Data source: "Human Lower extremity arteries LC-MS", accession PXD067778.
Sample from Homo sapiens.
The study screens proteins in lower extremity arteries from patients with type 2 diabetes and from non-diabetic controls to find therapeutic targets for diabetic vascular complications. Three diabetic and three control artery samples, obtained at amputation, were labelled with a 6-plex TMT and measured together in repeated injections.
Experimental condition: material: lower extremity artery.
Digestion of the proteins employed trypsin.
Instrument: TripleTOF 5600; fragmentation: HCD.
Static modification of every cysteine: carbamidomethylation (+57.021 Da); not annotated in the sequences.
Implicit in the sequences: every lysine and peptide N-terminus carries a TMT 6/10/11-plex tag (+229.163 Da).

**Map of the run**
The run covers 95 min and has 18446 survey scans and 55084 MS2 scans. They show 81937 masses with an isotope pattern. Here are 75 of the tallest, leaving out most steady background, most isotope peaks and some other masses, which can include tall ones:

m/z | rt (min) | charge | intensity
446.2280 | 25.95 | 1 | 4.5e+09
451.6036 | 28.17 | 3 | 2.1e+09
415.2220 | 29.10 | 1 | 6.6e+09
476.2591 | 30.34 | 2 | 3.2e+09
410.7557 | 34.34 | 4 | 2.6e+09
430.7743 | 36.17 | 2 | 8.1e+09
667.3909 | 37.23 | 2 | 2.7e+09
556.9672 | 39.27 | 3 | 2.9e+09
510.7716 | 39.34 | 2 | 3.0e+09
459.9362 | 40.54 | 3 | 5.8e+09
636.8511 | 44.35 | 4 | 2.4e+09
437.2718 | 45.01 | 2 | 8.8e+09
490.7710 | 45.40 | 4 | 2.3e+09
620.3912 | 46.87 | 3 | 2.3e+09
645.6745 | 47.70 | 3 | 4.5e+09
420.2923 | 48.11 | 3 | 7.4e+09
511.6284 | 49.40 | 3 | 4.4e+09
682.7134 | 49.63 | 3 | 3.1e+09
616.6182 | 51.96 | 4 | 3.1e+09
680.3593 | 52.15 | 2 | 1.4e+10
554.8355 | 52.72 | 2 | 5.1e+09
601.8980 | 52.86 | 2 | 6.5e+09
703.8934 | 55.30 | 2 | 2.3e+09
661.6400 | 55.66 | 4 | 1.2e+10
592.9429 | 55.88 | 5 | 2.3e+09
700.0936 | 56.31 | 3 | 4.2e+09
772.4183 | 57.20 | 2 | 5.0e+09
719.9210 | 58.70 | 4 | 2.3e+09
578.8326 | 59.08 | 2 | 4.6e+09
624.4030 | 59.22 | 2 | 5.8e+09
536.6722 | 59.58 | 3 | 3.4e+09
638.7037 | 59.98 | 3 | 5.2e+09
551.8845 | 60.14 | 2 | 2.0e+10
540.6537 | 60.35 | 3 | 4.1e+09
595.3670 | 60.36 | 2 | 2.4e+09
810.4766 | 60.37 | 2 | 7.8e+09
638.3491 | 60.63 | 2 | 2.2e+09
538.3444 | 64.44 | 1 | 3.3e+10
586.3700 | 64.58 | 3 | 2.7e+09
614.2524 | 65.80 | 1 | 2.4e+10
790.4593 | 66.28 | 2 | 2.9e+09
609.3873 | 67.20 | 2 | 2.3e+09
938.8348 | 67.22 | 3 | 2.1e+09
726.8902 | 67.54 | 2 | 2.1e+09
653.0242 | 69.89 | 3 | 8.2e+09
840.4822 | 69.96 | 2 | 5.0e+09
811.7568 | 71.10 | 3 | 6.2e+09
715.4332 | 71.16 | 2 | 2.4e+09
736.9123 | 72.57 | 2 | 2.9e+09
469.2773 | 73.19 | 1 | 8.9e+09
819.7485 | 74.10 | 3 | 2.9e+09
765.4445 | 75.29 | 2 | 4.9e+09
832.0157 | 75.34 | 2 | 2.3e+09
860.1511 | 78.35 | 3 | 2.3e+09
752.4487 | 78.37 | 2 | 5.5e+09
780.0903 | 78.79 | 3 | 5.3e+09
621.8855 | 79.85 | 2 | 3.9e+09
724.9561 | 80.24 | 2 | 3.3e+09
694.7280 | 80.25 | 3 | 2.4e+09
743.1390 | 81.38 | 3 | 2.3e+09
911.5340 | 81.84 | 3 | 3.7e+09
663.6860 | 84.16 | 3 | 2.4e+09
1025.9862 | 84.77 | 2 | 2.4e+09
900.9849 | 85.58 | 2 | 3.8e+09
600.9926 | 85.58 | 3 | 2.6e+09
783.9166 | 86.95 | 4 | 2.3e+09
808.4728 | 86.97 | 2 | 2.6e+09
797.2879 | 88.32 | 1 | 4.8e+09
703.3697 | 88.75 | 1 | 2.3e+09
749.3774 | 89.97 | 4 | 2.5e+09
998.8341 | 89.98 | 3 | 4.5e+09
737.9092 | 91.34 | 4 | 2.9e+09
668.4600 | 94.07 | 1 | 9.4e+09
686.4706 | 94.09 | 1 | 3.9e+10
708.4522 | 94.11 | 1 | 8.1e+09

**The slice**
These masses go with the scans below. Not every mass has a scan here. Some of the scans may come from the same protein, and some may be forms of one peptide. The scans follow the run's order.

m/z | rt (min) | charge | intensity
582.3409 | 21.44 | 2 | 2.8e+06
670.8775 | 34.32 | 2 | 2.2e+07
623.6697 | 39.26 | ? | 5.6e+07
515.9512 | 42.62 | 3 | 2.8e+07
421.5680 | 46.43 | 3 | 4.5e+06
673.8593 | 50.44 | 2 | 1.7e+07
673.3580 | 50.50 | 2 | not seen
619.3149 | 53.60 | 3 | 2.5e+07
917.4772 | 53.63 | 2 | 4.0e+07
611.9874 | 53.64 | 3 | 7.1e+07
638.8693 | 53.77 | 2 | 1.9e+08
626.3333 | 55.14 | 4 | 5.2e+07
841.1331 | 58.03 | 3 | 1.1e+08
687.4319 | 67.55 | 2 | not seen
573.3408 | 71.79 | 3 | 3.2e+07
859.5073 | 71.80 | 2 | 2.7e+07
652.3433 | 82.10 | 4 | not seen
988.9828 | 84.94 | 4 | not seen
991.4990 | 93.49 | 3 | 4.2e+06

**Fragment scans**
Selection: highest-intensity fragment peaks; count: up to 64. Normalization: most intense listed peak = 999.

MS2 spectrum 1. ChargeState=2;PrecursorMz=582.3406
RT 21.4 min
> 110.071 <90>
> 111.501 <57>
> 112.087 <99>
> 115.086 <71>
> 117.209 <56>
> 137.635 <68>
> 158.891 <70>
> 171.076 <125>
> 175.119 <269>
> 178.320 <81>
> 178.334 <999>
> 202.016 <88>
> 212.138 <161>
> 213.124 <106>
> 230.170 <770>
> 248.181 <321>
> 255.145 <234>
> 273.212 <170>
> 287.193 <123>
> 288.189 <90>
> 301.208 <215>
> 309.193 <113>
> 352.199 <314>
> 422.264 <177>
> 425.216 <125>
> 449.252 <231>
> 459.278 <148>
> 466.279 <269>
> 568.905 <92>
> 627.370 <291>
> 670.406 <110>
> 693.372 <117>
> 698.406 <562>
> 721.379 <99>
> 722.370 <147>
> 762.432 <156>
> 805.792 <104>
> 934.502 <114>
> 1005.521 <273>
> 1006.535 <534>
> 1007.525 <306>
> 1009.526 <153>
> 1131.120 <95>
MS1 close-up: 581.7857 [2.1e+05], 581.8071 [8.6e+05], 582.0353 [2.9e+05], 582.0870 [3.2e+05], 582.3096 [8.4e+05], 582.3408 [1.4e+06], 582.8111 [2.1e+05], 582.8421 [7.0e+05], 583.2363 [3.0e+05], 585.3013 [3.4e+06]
Match: ATGPAAPPPR
Match confidence: 0.99
Explained peaks: [(112.087, "imm R-NH3"), (175.119, "y1"), (230.170, "tag ion"), (255.145, "y2-NH3"), (273.212, "a1"), (301.208, "b1"), (352.199, "y3-NH3"), (449.252, "y4-NH3"), (459.278, "b3"), (466.279, "y4"), (627.370, "b5"), (670.406, "a6"), (698.406, "b6"), (762.432, "y8")]

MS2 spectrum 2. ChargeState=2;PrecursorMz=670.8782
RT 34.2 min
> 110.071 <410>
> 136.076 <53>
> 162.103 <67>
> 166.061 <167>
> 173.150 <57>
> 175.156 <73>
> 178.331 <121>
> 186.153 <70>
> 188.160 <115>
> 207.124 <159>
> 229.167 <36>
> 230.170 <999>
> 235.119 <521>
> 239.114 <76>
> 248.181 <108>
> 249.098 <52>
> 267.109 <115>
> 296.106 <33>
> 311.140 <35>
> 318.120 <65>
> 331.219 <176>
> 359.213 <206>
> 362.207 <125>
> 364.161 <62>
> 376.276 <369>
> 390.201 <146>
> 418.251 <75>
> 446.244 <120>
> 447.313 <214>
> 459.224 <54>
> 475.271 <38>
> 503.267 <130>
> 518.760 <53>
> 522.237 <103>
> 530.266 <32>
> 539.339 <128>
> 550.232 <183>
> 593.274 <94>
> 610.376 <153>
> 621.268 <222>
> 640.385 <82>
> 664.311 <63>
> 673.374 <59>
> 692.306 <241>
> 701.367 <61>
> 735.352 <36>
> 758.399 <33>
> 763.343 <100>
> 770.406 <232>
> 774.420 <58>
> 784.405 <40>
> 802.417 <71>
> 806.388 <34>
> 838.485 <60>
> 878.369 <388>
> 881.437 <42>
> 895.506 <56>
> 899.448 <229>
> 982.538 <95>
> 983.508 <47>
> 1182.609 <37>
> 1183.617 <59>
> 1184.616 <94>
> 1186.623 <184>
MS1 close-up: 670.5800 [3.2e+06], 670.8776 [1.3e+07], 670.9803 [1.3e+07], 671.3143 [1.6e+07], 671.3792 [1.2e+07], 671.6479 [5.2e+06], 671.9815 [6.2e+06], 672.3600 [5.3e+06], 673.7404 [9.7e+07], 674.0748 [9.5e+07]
Match: ESGPTTYK
Match confidence: 0.99
Explained peaks: [(136.076, "imm Y"), (230.170, "tag ion"), (331.219, "a1"), (359.213, "b1"), (376.276, "y1"), (418.251, "a2"), (446.244, "b2"), (475.271, "a3"), (503.267, "b3"), (539.339, "y2"), (640.385, "y3"), (673.374, "a5"), (701.367, "b5"), (774.420, "a6"), (784.405, "b6-H2O"), (802.417, "b6"), (838.485, "y5"), (895.506, "y6"), (982.538, "y7")]

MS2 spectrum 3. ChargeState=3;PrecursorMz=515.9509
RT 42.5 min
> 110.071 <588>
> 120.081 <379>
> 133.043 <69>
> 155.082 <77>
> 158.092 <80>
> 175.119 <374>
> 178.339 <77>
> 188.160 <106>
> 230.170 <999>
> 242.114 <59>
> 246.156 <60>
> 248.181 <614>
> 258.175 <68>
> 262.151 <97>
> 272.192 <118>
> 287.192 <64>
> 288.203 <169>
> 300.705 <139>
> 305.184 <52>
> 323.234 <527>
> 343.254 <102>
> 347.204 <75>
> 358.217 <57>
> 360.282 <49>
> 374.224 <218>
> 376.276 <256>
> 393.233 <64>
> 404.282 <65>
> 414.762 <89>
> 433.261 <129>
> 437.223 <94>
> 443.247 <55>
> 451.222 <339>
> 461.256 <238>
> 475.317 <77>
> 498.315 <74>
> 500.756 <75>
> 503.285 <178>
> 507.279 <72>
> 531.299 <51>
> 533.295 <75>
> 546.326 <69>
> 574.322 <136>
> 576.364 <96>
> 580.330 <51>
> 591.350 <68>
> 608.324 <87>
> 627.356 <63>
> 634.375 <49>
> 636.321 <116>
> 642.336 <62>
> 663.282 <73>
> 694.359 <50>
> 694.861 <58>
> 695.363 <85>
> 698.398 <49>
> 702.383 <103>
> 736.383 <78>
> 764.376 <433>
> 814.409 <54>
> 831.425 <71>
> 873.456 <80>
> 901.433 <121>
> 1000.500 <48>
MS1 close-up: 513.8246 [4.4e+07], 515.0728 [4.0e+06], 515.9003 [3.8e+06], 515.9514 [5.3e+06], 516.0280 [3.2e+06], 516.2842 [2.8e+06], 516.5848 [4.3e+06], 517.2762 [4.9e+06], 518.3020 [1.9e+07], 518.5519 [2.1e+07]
Match: LCAQEAEALRR
Match confidence: 0.99
Explained peaks: [(133.043, "imm C(cam)"), (158.092, "y1-NH3"), (175.119, "y1"), (230.170, "tag ion"), (258.175, "y4++"), (343.254, "b1"), (358.217, "y6++"), (498.315, "y4-NH3"), (503.285, "b2"), (546.326, "a3"), (574.322, "b3"), (627.356, "y5-NH3"), (698.398, "y6-NH3"), (702.383, "b4"), (831.425, "b5")]

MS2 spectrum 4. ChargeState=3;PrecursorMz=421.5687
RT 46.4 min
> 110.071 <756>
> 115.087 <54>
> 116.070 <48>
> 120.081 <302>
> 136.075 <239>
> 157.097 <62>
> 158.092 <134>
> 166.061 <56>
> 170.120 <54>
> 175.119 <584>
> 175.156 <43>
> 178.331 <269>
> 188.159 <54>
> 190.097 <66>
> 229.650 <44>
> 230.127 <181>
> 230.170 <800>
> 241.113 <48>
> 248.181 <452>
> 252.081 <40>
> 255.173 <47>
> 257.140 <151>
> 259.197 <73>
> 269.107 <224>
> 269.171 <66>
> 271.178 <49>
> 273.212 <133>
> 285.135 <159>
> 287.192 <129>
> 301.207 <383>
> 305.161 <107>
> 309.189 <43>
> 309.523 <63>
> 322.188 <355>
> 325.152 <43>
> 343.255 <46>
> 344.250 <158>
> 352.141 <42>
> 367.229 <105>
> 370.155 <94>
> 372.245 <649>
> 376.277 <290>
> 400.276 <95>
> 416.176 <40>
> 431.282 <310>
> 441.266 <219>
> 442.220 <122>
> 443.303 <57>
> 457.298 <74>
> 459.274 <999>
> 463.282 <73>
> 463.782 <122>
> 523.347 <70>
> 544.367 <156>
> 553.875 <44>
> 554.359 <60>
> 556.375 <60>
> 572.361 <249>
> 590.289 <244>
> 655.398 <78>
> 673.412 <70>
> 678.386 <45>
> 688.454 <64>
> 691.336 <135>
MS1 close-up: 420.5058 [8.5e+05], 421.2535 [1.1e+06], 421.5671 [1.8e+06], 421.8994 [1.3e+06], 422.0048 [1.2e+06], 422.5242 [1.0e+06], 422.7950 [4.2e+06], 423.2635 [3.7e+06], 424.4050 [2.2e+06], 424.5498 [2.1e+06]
Match: AASLTMHFR
Match confidence: 0.99
Explained peaks: [(110.071, "imm H"), (120.081, "imm F"), (158.092, "y1-NH3"), (175.119, "y1"), (230.127, "y3++"), (230.170, "tag ion"), (241.113, "int(MH-CO)"), (257.140, "int(HF-CO)"), (269.107, "int(MH)"), (273.212, "a1"), (285.135, "int(HF)"), (301.207, "b1"), (305.161, "y2-NH3"), (322.188, "y2"), (344.250, "a2"), (352.141, "int(TMH-H2O)"), (370.155, "int(TMH)"), (372.245, "b2"), (416.176, "int(MHF)"), (431.282, "a3"), (441.266, "b3-H2O"), (442.220, "y3-NH3"), (459.274, "b3"), (544.367, "a4"), (572.361, "b4"), (590.289, "y4"), (655.398, "b5-H2O"), (673.412, "b5"), (691.336, "y5")]

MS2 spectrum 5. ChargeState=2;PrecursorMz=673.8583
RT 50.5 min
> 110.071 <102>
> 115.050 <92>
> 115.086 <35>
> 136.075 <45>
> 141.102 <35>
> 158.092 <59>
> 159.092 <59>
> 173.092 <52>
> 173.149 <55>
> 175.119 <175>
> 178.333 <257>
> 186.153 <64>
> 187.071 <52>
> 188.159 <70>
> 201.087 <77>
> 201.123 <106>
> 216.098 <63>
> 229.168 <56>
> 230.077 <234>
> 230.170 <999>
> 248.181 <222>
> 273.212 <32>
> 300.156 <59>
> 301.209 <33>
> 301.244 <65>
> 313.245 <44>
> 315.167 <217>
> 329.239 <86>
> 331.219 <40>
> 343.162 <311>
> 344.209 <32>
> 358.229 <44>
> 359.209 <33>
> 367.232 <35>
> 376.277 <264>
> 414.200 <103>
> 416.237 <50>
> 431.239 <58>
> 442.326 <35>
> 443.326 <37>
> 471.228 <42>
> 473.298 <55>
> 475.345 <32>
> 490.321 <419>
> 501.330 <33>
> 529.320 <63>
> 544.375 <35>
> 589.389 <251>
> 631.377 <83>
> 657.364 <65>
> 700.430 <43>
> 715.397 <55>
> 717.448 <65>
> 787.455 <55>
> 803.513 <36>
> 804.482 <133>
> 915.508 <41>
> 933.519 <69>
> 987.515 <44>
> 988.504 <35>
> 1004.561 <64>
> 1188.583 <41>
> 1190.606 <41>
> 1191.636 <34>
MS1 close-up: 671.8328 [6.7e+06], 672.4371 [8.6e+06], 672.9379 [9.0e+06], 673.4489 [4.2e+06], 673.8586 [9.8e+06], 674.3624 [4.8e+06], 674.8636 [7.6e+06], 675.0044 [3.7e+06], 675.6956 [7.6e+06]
Match: EGLWAEGQAR via the M+1 peak
Match confidence: 0.75
Other possibilities: other (confidence 0.25)
Explained peaks: [(158.092, "y1-NH3"), (159.092, "imm W"), (175.119, "y1"), (230.170, "tag ion"), (331.219, "a1"), (359.209, "b1"), (416.237, "b2"), (431.239, "y4"), (501.330, "a3"), (529.320, "b3"), (715.397, "b4"), (987.515, "y9")]

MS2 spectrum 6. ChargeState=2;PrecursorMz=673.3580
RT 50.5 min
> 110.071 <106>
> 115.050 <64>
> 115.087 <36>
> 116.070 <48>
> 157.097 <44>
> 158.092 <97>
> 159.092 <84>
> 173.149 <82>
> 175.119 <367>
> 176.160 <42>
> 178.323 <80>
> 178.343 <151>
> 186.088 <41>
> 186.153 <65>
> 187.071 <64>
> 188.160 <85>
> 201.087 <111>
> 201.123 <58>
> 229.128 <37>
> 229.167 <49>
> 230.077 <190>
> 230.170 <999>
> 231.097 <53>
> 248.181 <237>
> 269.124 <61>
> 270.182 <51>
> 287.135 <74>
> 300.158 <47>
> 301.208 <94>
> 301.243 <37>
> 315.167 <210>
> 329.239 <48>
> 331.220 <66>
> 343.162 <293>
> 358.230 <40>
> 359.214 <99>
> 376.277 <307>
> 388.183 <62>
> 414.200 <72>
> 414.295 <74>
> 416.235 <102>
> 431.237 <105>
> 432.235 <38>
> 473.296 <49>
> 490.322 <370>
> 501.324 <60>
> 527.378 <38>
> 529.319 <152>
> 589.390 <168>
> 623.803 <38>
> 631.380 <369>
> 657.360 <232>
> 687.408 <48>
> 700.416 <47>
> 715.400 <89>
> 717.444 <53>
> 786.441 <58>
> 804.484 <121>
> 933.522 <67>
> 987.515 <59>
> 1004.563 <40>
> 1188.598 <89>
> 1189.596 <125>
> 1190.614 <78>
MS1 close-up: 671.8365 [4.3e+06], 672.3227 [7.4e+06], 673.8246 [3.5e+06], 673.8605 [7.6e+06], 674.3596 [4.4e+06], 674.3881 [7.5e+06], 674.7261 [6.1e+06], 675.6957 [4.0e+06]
Match: EGLWAEGQAR
Match confidence: 0.99
Explained peaks: [(158.092, "y1-NH3"), (159.092, "imm W"), (175.119, "y1"), (229.128, "y2-NH3"), (230.170, "tag ion"), (331.220, "a1"), (359.214, "b1"), (416.235, "b2"), (431.237, "y4"), (501.324, "a3"), (529.319, "b3"), (687.408, "a4"), (715.400, "b4"), (786.441, "b5"), (987.515, "y9")]

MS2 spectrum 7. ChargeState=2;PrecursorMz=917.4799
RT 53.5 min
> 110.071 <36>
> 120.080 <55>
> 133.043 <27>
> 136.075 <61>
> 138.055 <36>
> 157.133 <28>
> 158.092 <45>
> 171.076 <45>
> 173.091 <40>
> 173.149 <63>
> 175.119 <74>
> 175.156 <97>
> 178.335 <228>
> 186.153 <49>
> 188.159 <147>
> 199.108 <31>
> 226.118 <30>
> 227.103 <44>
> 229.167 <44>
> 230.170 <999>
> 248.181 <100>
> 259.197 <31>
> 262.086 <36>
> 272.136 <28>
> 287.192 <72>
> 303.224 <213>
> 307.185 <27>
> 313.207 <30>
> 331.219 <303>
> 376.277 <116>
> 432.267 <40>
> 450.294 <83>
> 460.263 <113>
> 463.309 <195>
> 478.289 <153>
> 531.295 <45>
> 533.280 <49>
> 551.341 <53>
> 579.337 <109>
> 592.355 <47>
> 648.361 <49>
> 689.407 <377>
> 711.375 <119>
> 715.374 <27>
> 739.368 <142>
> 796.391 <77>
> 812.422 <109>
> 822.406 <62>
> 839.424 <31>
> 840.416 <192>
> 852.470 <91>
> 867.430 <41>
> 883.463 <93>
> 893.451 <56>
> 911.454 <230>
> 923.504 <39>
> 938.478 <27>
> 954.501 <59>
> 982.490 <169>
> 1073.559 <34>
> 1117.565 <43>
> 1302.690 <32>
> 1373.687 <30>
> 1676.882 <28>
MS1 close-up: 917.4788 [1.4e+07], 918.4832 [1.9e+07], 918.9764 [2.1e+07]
Match: TFTCTAAYPESK
Match confidence: 0.99
Explained peaks: [(120.080, "imm F"), (133.043, "imm C(cam)"), (136.075, "imm Y"), (173.091, "int(TA)"), (199.108, "int(PE-CO)"), (227.103, "int(PE)"), (230.170, "tag ion"), (262.086, "int(TC)"), (303.224, "a1"), (331.219, "b1"), (376.277, "y1"), (450.294, "a2"), (463.309, "y2"), (478.289, "b2"), (551.341, "a3"), (579.337, "b3"), (592.355, "y3"), (689.407, "y4"), (711.375, "a4"), (739.368, "b4"), (812.422, "a5"), (822.406, "b5-H2O"), (840.416, "b5"), (852.470, "y5"), (883.463, "a6"), (893.451, "b6-H2O"), (911.454, "b6"), (923.504, "y6"), (954.501, "a7"), (982.490, "b7")]

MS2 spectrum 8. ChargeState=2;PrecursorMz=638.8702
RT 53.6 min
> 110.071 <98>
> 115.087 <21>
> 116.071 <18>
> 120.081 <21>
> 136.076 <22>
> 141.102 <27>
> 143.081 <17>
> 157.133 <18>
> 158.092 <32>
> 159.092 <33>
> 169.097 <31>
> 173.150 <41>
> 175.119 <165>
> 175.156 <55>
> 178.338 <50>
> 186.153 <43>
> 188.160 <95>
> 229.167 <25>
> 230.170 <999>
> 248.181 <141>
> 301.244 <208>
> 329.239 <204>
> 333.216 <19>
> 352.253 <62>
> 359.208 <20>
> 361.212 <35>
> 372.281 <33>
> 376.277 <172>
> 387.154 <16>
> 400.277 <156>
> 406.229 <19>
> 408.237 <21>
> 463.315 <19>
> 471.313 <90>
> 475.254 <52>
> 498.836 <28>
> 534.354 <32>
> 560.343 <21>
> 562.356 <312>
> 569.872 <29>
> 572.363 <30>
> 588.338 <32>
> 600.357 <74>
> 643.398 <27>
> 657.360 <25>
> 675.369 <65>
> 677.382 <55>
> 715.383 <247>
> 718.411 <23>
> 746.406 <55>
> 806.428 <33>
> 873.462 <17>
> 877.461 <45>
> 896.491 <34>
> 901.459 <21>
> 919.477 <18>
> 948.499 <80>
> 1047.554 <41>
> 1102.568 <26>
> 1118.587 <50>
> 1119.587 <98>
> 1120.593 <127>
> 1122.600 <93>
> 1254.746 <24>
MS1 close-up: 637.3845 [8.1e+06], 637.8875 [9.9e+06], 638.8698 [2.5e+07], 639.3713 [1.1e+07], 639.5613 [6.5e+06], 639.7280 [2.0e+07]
Match: VAAEDWK
Match confidence: 0.99
Explained peaks: [(159.092, "imm W"), (230.170, "tag ion"), (301.244, "a1"), (329.239, "b1"), (372.281, "a2"), (376.277, "y1"), (387.154, "int(AAED)"), (400.277, "b2"), (471.313, "b3"), (562.356, "y2"), (572.363, "a4"), (600.357, "b4"), (677.382, "y3"), (715.383, "b5"), (806.428, "y4"), (873.462, "a6"), (877.461, "y5"), (901.459, "b6"), (948.499, "y6")]

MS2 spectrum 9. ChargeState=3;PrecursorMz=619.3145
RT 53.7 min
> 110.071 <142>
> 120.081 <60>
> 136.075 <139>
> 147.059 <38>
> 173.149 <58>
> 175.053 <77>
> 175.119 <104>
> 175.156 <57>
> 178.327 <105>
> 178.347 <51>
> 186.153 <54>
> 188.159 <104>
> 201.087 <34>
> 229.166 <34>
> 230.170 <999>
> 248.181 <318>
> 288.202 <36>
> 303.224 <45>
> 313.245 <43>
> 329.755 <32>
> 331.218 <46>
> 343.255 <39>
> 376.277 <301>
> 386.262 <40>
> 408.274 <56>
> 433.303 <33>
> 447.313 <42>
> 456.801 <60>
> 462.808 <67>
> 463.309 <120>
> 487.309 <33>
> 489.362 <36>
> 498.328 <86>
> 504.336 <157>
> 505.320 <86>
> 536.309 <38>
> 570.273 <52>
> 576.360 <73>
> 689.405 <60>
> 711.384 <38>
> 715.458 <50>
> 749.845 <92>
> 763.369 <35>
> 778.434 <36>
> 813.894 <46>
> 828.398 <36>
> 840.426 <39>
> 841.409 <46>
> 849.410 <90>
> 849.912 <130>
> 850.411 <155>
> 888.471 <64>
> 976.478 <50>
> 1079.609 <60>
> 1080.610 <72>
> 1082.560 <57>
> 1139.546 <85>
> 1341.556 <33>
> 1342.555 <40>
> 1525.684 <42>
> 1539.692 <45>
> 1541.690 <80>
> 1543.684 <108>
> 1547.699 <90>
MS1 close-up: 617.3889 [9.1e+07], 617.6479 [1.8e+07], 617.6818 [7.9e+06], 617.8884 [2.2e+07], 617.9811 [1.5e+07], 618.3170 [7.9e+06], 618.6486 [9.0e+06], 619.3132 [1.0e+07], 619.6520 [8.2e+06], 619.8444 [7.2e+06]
Match: TFTCTAAYPESK and a sodium ion in place of a proton (+21.982 Da), position not fixed by the fragments
Match confidence: 0.40
Other possibilities: other (confidence 0.60)
Explained peaks: [(120.081, "imm F"), (136.075, "imm Y"), (230.170, "tag ion"), (303.224, "a1"), (331.218, "b1"), (376.277, "y1"), (463.309, "y2"), (711.384, "y4"), (763.369, "y11++"), (840.426, "b5")]

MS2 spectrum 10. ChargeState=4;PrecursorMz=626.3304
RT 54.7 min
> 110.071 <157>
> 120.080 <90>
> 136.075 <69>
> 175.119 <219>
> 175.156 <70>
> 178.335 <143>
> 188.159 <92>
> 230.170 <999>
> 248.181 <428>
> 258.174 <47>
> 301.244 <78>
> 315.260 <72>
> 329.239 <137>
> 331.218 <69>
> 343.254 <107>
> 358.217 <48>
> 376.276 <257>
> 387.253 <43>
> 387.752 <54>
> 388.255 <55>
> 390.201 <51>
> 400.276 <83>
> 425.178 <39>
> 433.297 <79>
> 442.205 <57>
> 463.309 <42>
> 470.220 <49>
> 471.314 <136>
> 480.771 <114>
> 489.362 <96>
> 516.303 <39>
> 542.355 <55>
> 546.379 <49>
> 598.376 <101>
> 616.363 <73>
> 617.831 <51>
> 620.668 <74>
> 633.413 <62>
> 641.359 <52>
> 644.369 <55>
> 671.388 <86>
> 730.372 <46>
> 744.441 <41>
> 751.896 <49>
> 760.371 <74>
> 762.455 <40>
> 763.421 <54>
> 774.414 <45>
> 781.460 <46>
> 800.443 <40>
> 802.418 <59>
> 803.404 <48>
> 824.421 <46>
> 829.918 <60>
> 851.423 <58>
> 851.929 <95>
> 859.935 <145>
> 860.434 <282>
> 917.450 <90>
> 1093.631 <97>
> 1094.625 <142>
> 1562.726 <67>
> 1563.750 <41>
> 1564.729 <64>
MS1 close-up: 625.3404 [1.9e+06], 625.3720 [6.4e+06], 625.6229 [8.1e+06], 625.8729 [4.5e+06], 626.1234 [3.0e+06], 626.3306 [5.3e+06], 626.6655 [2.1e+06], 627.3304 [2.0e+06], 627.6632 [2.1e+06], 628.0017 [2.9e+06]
Against scan 3, the neutral mass is about 956.46 Da heavier. The peaks in common include scan 3's b1, y1, y4++ and y6++.
Match: LQAEEETRLCAQEAEALRR
Match confidence: 0.99
Explained peaks: [(175.119, "y1"), (230.170, "tag ion"), (258.174, "y4++"), (315.260, "a1"), (331.218, "y2"), (343.254, "b1"), (358.217, "y6++"), (471.314, "b2"), (542.355, "b3"), (641.359, "b9-H2O++"), (671.388, "b4"), (730.372, "b10++"), (800.443, "b5"), (829.918, "b12++"), (851.929, "y14++")]

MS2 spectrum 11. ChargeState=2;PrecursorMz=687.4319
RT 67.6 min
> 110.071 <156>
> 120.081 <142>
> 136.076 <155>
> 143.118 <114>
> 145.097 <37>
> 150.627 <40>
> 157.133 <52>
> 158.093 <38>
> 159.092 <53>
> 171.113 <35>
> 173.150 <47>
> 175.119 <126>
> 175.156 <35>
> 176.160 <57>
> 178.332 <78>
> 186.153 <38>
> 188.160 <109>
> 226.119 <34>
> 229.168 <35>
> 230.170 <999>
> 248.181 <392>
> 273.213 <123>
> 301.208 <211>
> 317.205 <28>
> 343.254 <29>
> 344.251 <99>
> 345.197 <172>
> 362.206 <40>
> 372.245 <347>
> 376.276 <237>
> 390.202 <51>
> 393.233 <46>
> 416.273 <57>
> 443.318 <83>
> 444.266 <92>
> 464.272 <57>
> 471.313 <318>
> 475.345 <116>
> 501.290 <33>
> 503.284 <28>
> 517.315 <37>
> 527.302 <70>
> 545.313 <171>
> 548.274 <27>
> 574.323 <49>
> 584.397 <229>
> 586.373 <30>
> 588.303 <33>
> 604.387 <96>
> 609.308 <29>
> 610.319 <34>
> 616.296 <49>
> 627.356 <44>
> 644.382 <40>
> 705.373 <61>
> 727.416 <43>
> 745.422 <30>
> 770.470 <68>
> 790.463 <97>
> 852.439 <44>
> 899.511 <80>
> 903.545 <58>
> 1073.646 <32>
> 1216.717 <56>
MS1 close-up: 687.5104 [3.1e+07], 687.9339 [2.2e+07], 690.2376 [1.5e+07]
Match: AAVLWEVK
Match confidence: 0.99
Explained peaks: [(159.092, "imm W"), (230.170, "tag ion"), (273.213, "a1"), (301.208, "b1"), (344.251, "a2"), (372.245, "b2"), (376.276, "y1"), (443.318, "a3"), (471.313, "b3"), (475.345, "y2"), (584.397, "b4"), (586.373, "y3-H2O"), (604.387, "y3"), (770.470, "b5"), (790.463, "y4"), (899.511, "b6"), (903.545, "y5"), (1073.646, "y7")]

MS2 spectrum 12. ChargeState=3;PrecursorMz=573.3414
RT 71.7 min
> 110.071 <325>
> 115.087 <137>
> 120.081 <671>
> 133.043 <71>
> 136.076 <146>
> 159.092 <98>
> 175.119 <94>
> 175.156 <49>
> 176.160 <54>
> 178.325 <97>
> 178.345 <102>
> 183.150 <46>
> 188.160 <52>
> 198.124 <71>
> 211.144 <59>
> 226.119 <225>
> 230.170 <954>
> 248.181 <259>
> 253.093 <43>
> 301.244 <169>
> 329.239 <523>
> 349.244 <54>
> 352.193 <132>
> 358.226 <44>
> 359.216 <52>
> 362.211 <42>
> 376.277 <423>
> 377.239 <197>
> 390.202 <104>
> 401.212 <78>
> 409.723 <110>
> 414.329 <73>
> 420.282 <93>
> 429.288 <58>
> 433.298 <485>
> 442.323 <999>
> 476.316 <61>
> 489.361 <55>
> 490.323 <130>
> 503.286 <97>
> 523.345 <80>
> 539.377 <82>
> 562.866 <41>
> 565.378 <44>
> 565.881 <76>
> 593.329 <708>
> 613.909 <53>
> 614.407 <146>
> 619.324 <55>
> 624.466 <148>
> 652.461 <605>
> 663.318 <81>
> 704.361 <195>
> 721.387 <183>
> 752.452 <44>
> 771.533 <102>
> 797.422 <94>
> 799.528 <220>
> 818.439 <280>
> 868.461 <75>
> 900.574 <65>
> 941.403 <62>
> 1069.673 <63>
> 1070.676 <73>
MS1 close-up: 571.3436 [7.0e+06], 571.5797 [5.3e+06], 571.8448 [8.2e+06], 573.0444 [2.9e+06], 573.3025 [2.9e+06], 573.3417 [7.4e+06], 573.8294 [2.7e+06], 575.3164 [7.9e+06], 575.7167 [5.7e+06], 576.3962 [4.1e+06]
Match: VIPLFTPQCGK
Match confidence: 0.99
Explained peaks: [(120.081, "imm F"), (133.043, "imm C(cam)"), (183.150, "int(IP-CO)"), (198.124, "int(PQ-CO)"), (211.144, "int(IP)"), (226.119, "int(PQ)"), (230.170, "tag ion"), (301.244, "a1"), (329.239, "b1"), (376.277, "y1"), (401.212, "y5-NH3++"), (409.723, "y5++"), (414.329, "a2"), (433.298, "y2"), (442.323, "b2"), (539.377, "b3"), (593.329, "y3"), (624.466, "a4"), (652.461, "b4"), (704.361, "y4-NH3"), (721.387, "y4"), (771.533, "a5"), (799.528, "b5"), (818.439, "y5"), (900.574, "b6")]

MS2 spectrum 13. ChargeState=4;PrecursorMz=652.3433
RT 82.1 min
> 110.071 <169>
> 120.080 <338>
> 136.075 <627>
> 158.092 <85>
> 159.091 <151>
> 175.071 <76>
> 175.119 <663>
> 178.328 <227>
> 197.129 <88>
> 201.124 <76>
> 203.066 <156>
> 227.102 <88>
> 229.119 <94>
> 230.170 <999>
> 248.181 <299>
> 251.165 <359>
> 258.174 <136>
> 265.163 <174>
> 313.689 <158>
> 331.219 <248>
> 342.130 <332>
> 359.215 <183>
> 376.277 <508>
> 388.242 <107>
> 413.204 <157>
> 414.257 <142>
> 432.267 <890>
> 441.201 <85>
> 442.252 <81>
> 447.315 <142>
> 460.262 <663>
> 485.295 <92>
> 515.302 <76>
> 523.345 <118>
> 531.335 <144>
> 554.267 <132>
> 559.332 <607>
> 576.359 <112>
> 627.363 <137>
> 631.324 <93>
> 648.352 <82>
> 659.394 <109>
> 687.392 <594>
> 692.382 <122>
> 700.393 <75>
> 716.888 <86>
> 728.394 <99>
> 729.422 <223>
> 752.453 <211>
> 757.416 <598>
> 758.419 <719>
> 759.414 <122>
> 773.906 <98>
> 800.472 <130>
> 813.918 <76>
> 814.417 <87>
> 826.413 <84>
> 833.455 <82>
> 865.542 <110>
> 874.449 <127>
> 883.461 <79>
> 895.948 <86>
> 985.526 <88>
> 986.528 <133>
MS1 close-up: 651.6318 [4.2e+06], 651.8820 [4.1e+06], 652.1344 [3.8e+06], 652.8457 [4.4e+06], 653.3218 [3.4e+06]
Match: ETVQLYEDEVRELEEALRR
Match confidence: 0.90
Explained peaks: [(136.075, "imm Y"), (158.092, "y1-NH3"), (175.119, "y1"), (230.170, "tag ion"), (258.174, "y4++"), (313.689, "y5-H2O++"), (331.219, "y2"), (359.215, "b1"), (432.267, "a2"), (442.252, "b2-H2O"), (460.262, "b2"), (531.335, "a3"), (559.332, "b3"), (627.363, "y5-NH3"), (659.394, "a4"), (687.392, "b4"), (700.393, "y11++"), (800.472, "b5"), (813.918, "y13-NH3++"), (814.417, "y13-NH3++ isotope")]

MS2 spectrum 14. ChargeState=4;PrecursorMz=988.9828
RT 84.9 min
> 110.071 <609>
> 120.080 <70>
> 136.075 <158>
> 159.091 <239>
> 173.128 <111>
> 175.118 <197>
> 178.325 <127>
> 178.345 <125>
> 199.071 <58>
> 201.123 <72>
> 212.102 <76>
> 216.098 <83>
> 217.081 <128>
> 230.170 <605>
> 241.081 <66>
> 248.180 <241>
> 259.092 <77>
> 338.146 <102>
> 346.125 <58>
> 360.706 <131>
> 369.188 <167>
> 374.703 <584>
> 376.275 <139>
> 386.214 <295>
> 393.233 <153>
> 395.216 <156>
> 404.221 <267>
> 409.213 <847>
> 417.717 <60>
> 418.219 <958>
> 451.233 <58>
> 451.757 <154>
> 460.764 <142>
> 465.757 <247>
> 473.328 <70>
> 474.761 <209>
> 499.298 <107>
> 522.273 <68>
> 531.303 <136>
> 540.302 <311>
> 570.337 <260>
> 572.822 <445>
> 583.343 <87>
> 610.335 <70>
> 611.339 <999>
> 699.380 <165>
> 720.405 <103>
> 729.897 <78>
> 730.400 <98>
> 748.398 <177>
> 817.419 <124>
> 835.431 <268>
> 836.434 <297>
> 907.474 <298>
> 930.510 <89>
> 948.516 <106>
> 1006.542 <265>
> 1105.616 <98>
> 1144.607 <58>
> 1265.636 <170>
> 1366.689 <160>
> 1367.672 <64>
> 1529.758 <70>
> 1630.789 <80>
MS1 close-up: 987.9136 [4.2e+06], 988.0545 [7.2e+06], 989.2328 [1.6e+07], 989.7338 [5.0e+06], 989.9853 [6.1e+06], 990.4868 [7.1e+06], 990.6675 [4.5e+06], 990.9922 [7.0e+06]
Match: YFAHSILTVSEEEWNTGETYTCVVAHEALPNR
Match confidence: 0.99
Explained peaks: [(110.071, "imm H"), (120.080, "imm F"), (136.075, "imm Y"), (159.091, "imm W"), (173.128, "int(SI-CO)"), (175.118, "y1"), (199.071, "int(SE-H2O)"), (201.123, "int(SI)"), (212.102, "int(PN)"), (216.098, "int(NT)"), (217.081, "int(SE)"), (230.170, "tag ion"), (241.081, "int(EE-H2O)"), (259.092, "int(EE)"), (338.146, "int(AHE)"), (346.125, "int(SEE)"), (369.188, "y3-NH3"), (374.703, "b4++"), (386.214, "y3"), (393.233, "b1"), (409.213, "b5-H2O++"), (418.219, "b5++"), (451.233, "int(HEAL)"), (465.757, "b6-H2O++"), (474.761, "b6++"), (499.298, "y4"), (531.303, "b7++"), (540.302, "b2"), (570.337, "y5"), (572.822, "b8-H2O++"), (583.343, "a3"), (611.339, "b3"), (699.380, "y6"), (720.405, "a4"), (748.398, "b4"), (817.419, "b5-H2O"), (835.431, "b5"), (836.434, "y7"), (907.474, "y8"), (930.510, "b6-H2O"), (948.516, "b6"), (1006.542, "y9"), (1105.616, "y10"), (1265.636, "y11"), (1366.689, "y12"), (1529.758, "y13"), (1630.789, "y14")]

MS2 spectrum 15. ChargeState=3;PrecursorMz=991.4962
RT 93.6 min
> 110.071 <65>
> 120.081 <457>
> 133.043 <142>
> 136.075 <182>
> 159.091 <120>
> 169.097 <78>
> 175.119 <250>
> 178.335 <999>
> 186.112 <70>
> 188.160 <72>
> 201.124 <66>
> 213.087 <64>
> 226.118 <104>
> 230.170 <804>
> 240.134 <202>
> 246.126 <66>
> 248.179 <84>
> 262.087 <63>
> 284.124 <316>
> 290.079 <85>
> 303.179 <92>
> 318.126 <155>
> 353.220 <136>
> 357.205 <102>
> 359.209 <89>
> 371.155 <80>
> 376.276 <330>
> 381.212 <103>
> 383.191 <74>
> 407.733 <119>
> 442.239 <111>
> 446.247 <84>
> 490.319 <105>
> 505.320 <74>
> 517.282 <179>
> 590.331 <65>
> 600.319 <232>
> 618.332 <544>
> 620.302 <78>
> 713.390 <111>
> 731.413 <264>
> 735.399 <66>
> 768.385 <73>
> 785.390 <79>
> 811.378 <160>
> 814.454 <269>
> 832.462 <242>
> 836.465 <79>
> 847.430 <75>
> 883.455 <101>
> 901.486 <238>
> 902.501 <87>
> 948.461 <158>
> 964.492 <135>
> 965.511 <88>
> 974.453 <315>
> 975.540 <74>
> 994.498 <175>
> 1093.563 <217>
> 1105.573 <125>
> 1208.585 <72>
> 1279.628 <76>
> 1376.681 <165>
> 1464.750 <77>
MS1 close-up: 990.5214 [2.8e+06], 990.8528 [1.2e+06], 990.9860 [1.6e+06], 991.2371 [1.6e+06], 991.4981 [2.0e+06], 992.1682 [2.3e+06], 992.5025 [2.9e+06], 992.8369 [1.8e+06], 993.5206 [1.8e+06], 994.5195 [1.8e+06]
Match: ESATITCLVTGFSPADVFVQWMQR
Match confidence: 0.99
Explained peaks: [(120.081, "imm F"), (133.043, "imm C(cam)"), (159.091, "imm W"), (175.119, "y1"), (230.170, "tag ion"), (284.124, "int(PAD)"), (303.179, "y2"), (359.209, "b1"), (371.155, "int(SPAD)"), (383.191, "int(PADV)"), (446.247, "b2"), (517.282, "b3"), (590.331, "a4"), (600.319, "b4-H2O"), (618.332, "b4"), (620.302, "y4"), (731.413, "b5"), (814.454, "b6-H2O"), (832.462, "b6"), (847.430, "y6"), (994.498, "y7"), (1093.563, "y8"), (1105.573, "b8"), (1208.585, "y9"), (1279.628, "y10"), (1376.681, "y11")]

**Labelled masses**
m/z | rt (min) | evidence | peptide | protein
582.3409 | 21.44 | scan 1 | ATGPAAPPPR | SYNM
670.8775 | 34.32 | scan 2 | ESGPTTYK | IGHM (or a close relative)
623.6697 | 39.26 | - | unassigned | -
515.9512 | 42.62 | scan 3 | LCAQEAEALRR | SYNM
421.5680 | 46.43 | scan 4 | AASLTMHFR | SYNM
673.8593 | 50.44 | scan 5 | EGLWAEGQAR via the M+1 peak (uncertain) | SYNM, if the peptide is right
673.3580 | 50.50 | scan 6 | EGLWAEGQAR | SYNM
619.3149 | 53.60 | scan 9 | TFTCTAAYPESK, carrying a sodium ion in place of a proton (+21.982 Da) at an undetermined site (only a guess) | IGHA1, if the peptide is right
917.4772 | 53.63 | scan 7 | TFTCTAAYPESK | IGHA1
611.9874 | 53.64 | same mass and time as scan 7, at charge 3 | TFTCTAAYPESK | IGHA1
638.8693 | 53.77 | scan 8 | VAAEDWK | IGHA1 (or a close relative)
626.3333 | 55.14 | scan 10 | LQAEEETRLCAQEAEALRR | SYNM
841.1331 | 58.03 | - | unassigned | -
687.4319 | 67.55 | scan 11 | AAVLWEVK | ADH1B
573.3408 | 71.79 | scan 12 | VIPLFTPQCGK | ADH1B (or a close relative)
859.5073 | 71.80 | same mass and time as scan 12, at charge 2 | VIPLFTPQCGK | ADH1B (or a close relative)
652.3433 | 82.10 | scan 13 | ETVQLYEDEVRELEEALRR | SYNM
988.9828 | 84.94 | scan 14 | YFAHSILTVSEEEWNTGETYTCVVAHEALPNR | IGHM
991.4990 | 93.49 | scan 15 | ESATITCLVTGFSPADVFVQWMQR | IGHM (or a close relative)

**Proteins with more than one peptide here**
- Scans 1, 3, 4, 6, 10 and 13: 6 peptides of Synemin (SYNM, O15061). These scans cover residues 50-59, 159-167, 170-179, 197-215 and 221-239 of its 1565 residues. Scan 5 may belong here too.
- Scans 2, 14 and 15: 3 peptides of Immunoglobulin heavy constant mu (IGHM, P01871). These scans cover residues 170-177, 345-368 and 392-423 of its 474 residues. 2 of the peptides could also come from a close relative.
- Scans 7 and 8: 2 peptides of Immunoglobulin heavy constant alpha 1 (IGHA1, P01876). These scans cover residues 201-212 and 300-306 of its 398 residues. 1 of the peptides could also come from a close relative. Scan 9 may belong here too.
- Scans 11 and 12: 2 peptides of All-trans-retinol dehydrogenase [NAD(+)] ADH1B (ADH1B, P00325). These scans cover residues 12-19 and 90-100 of its 375 residues. 1 of the peptides could also come from a close relative.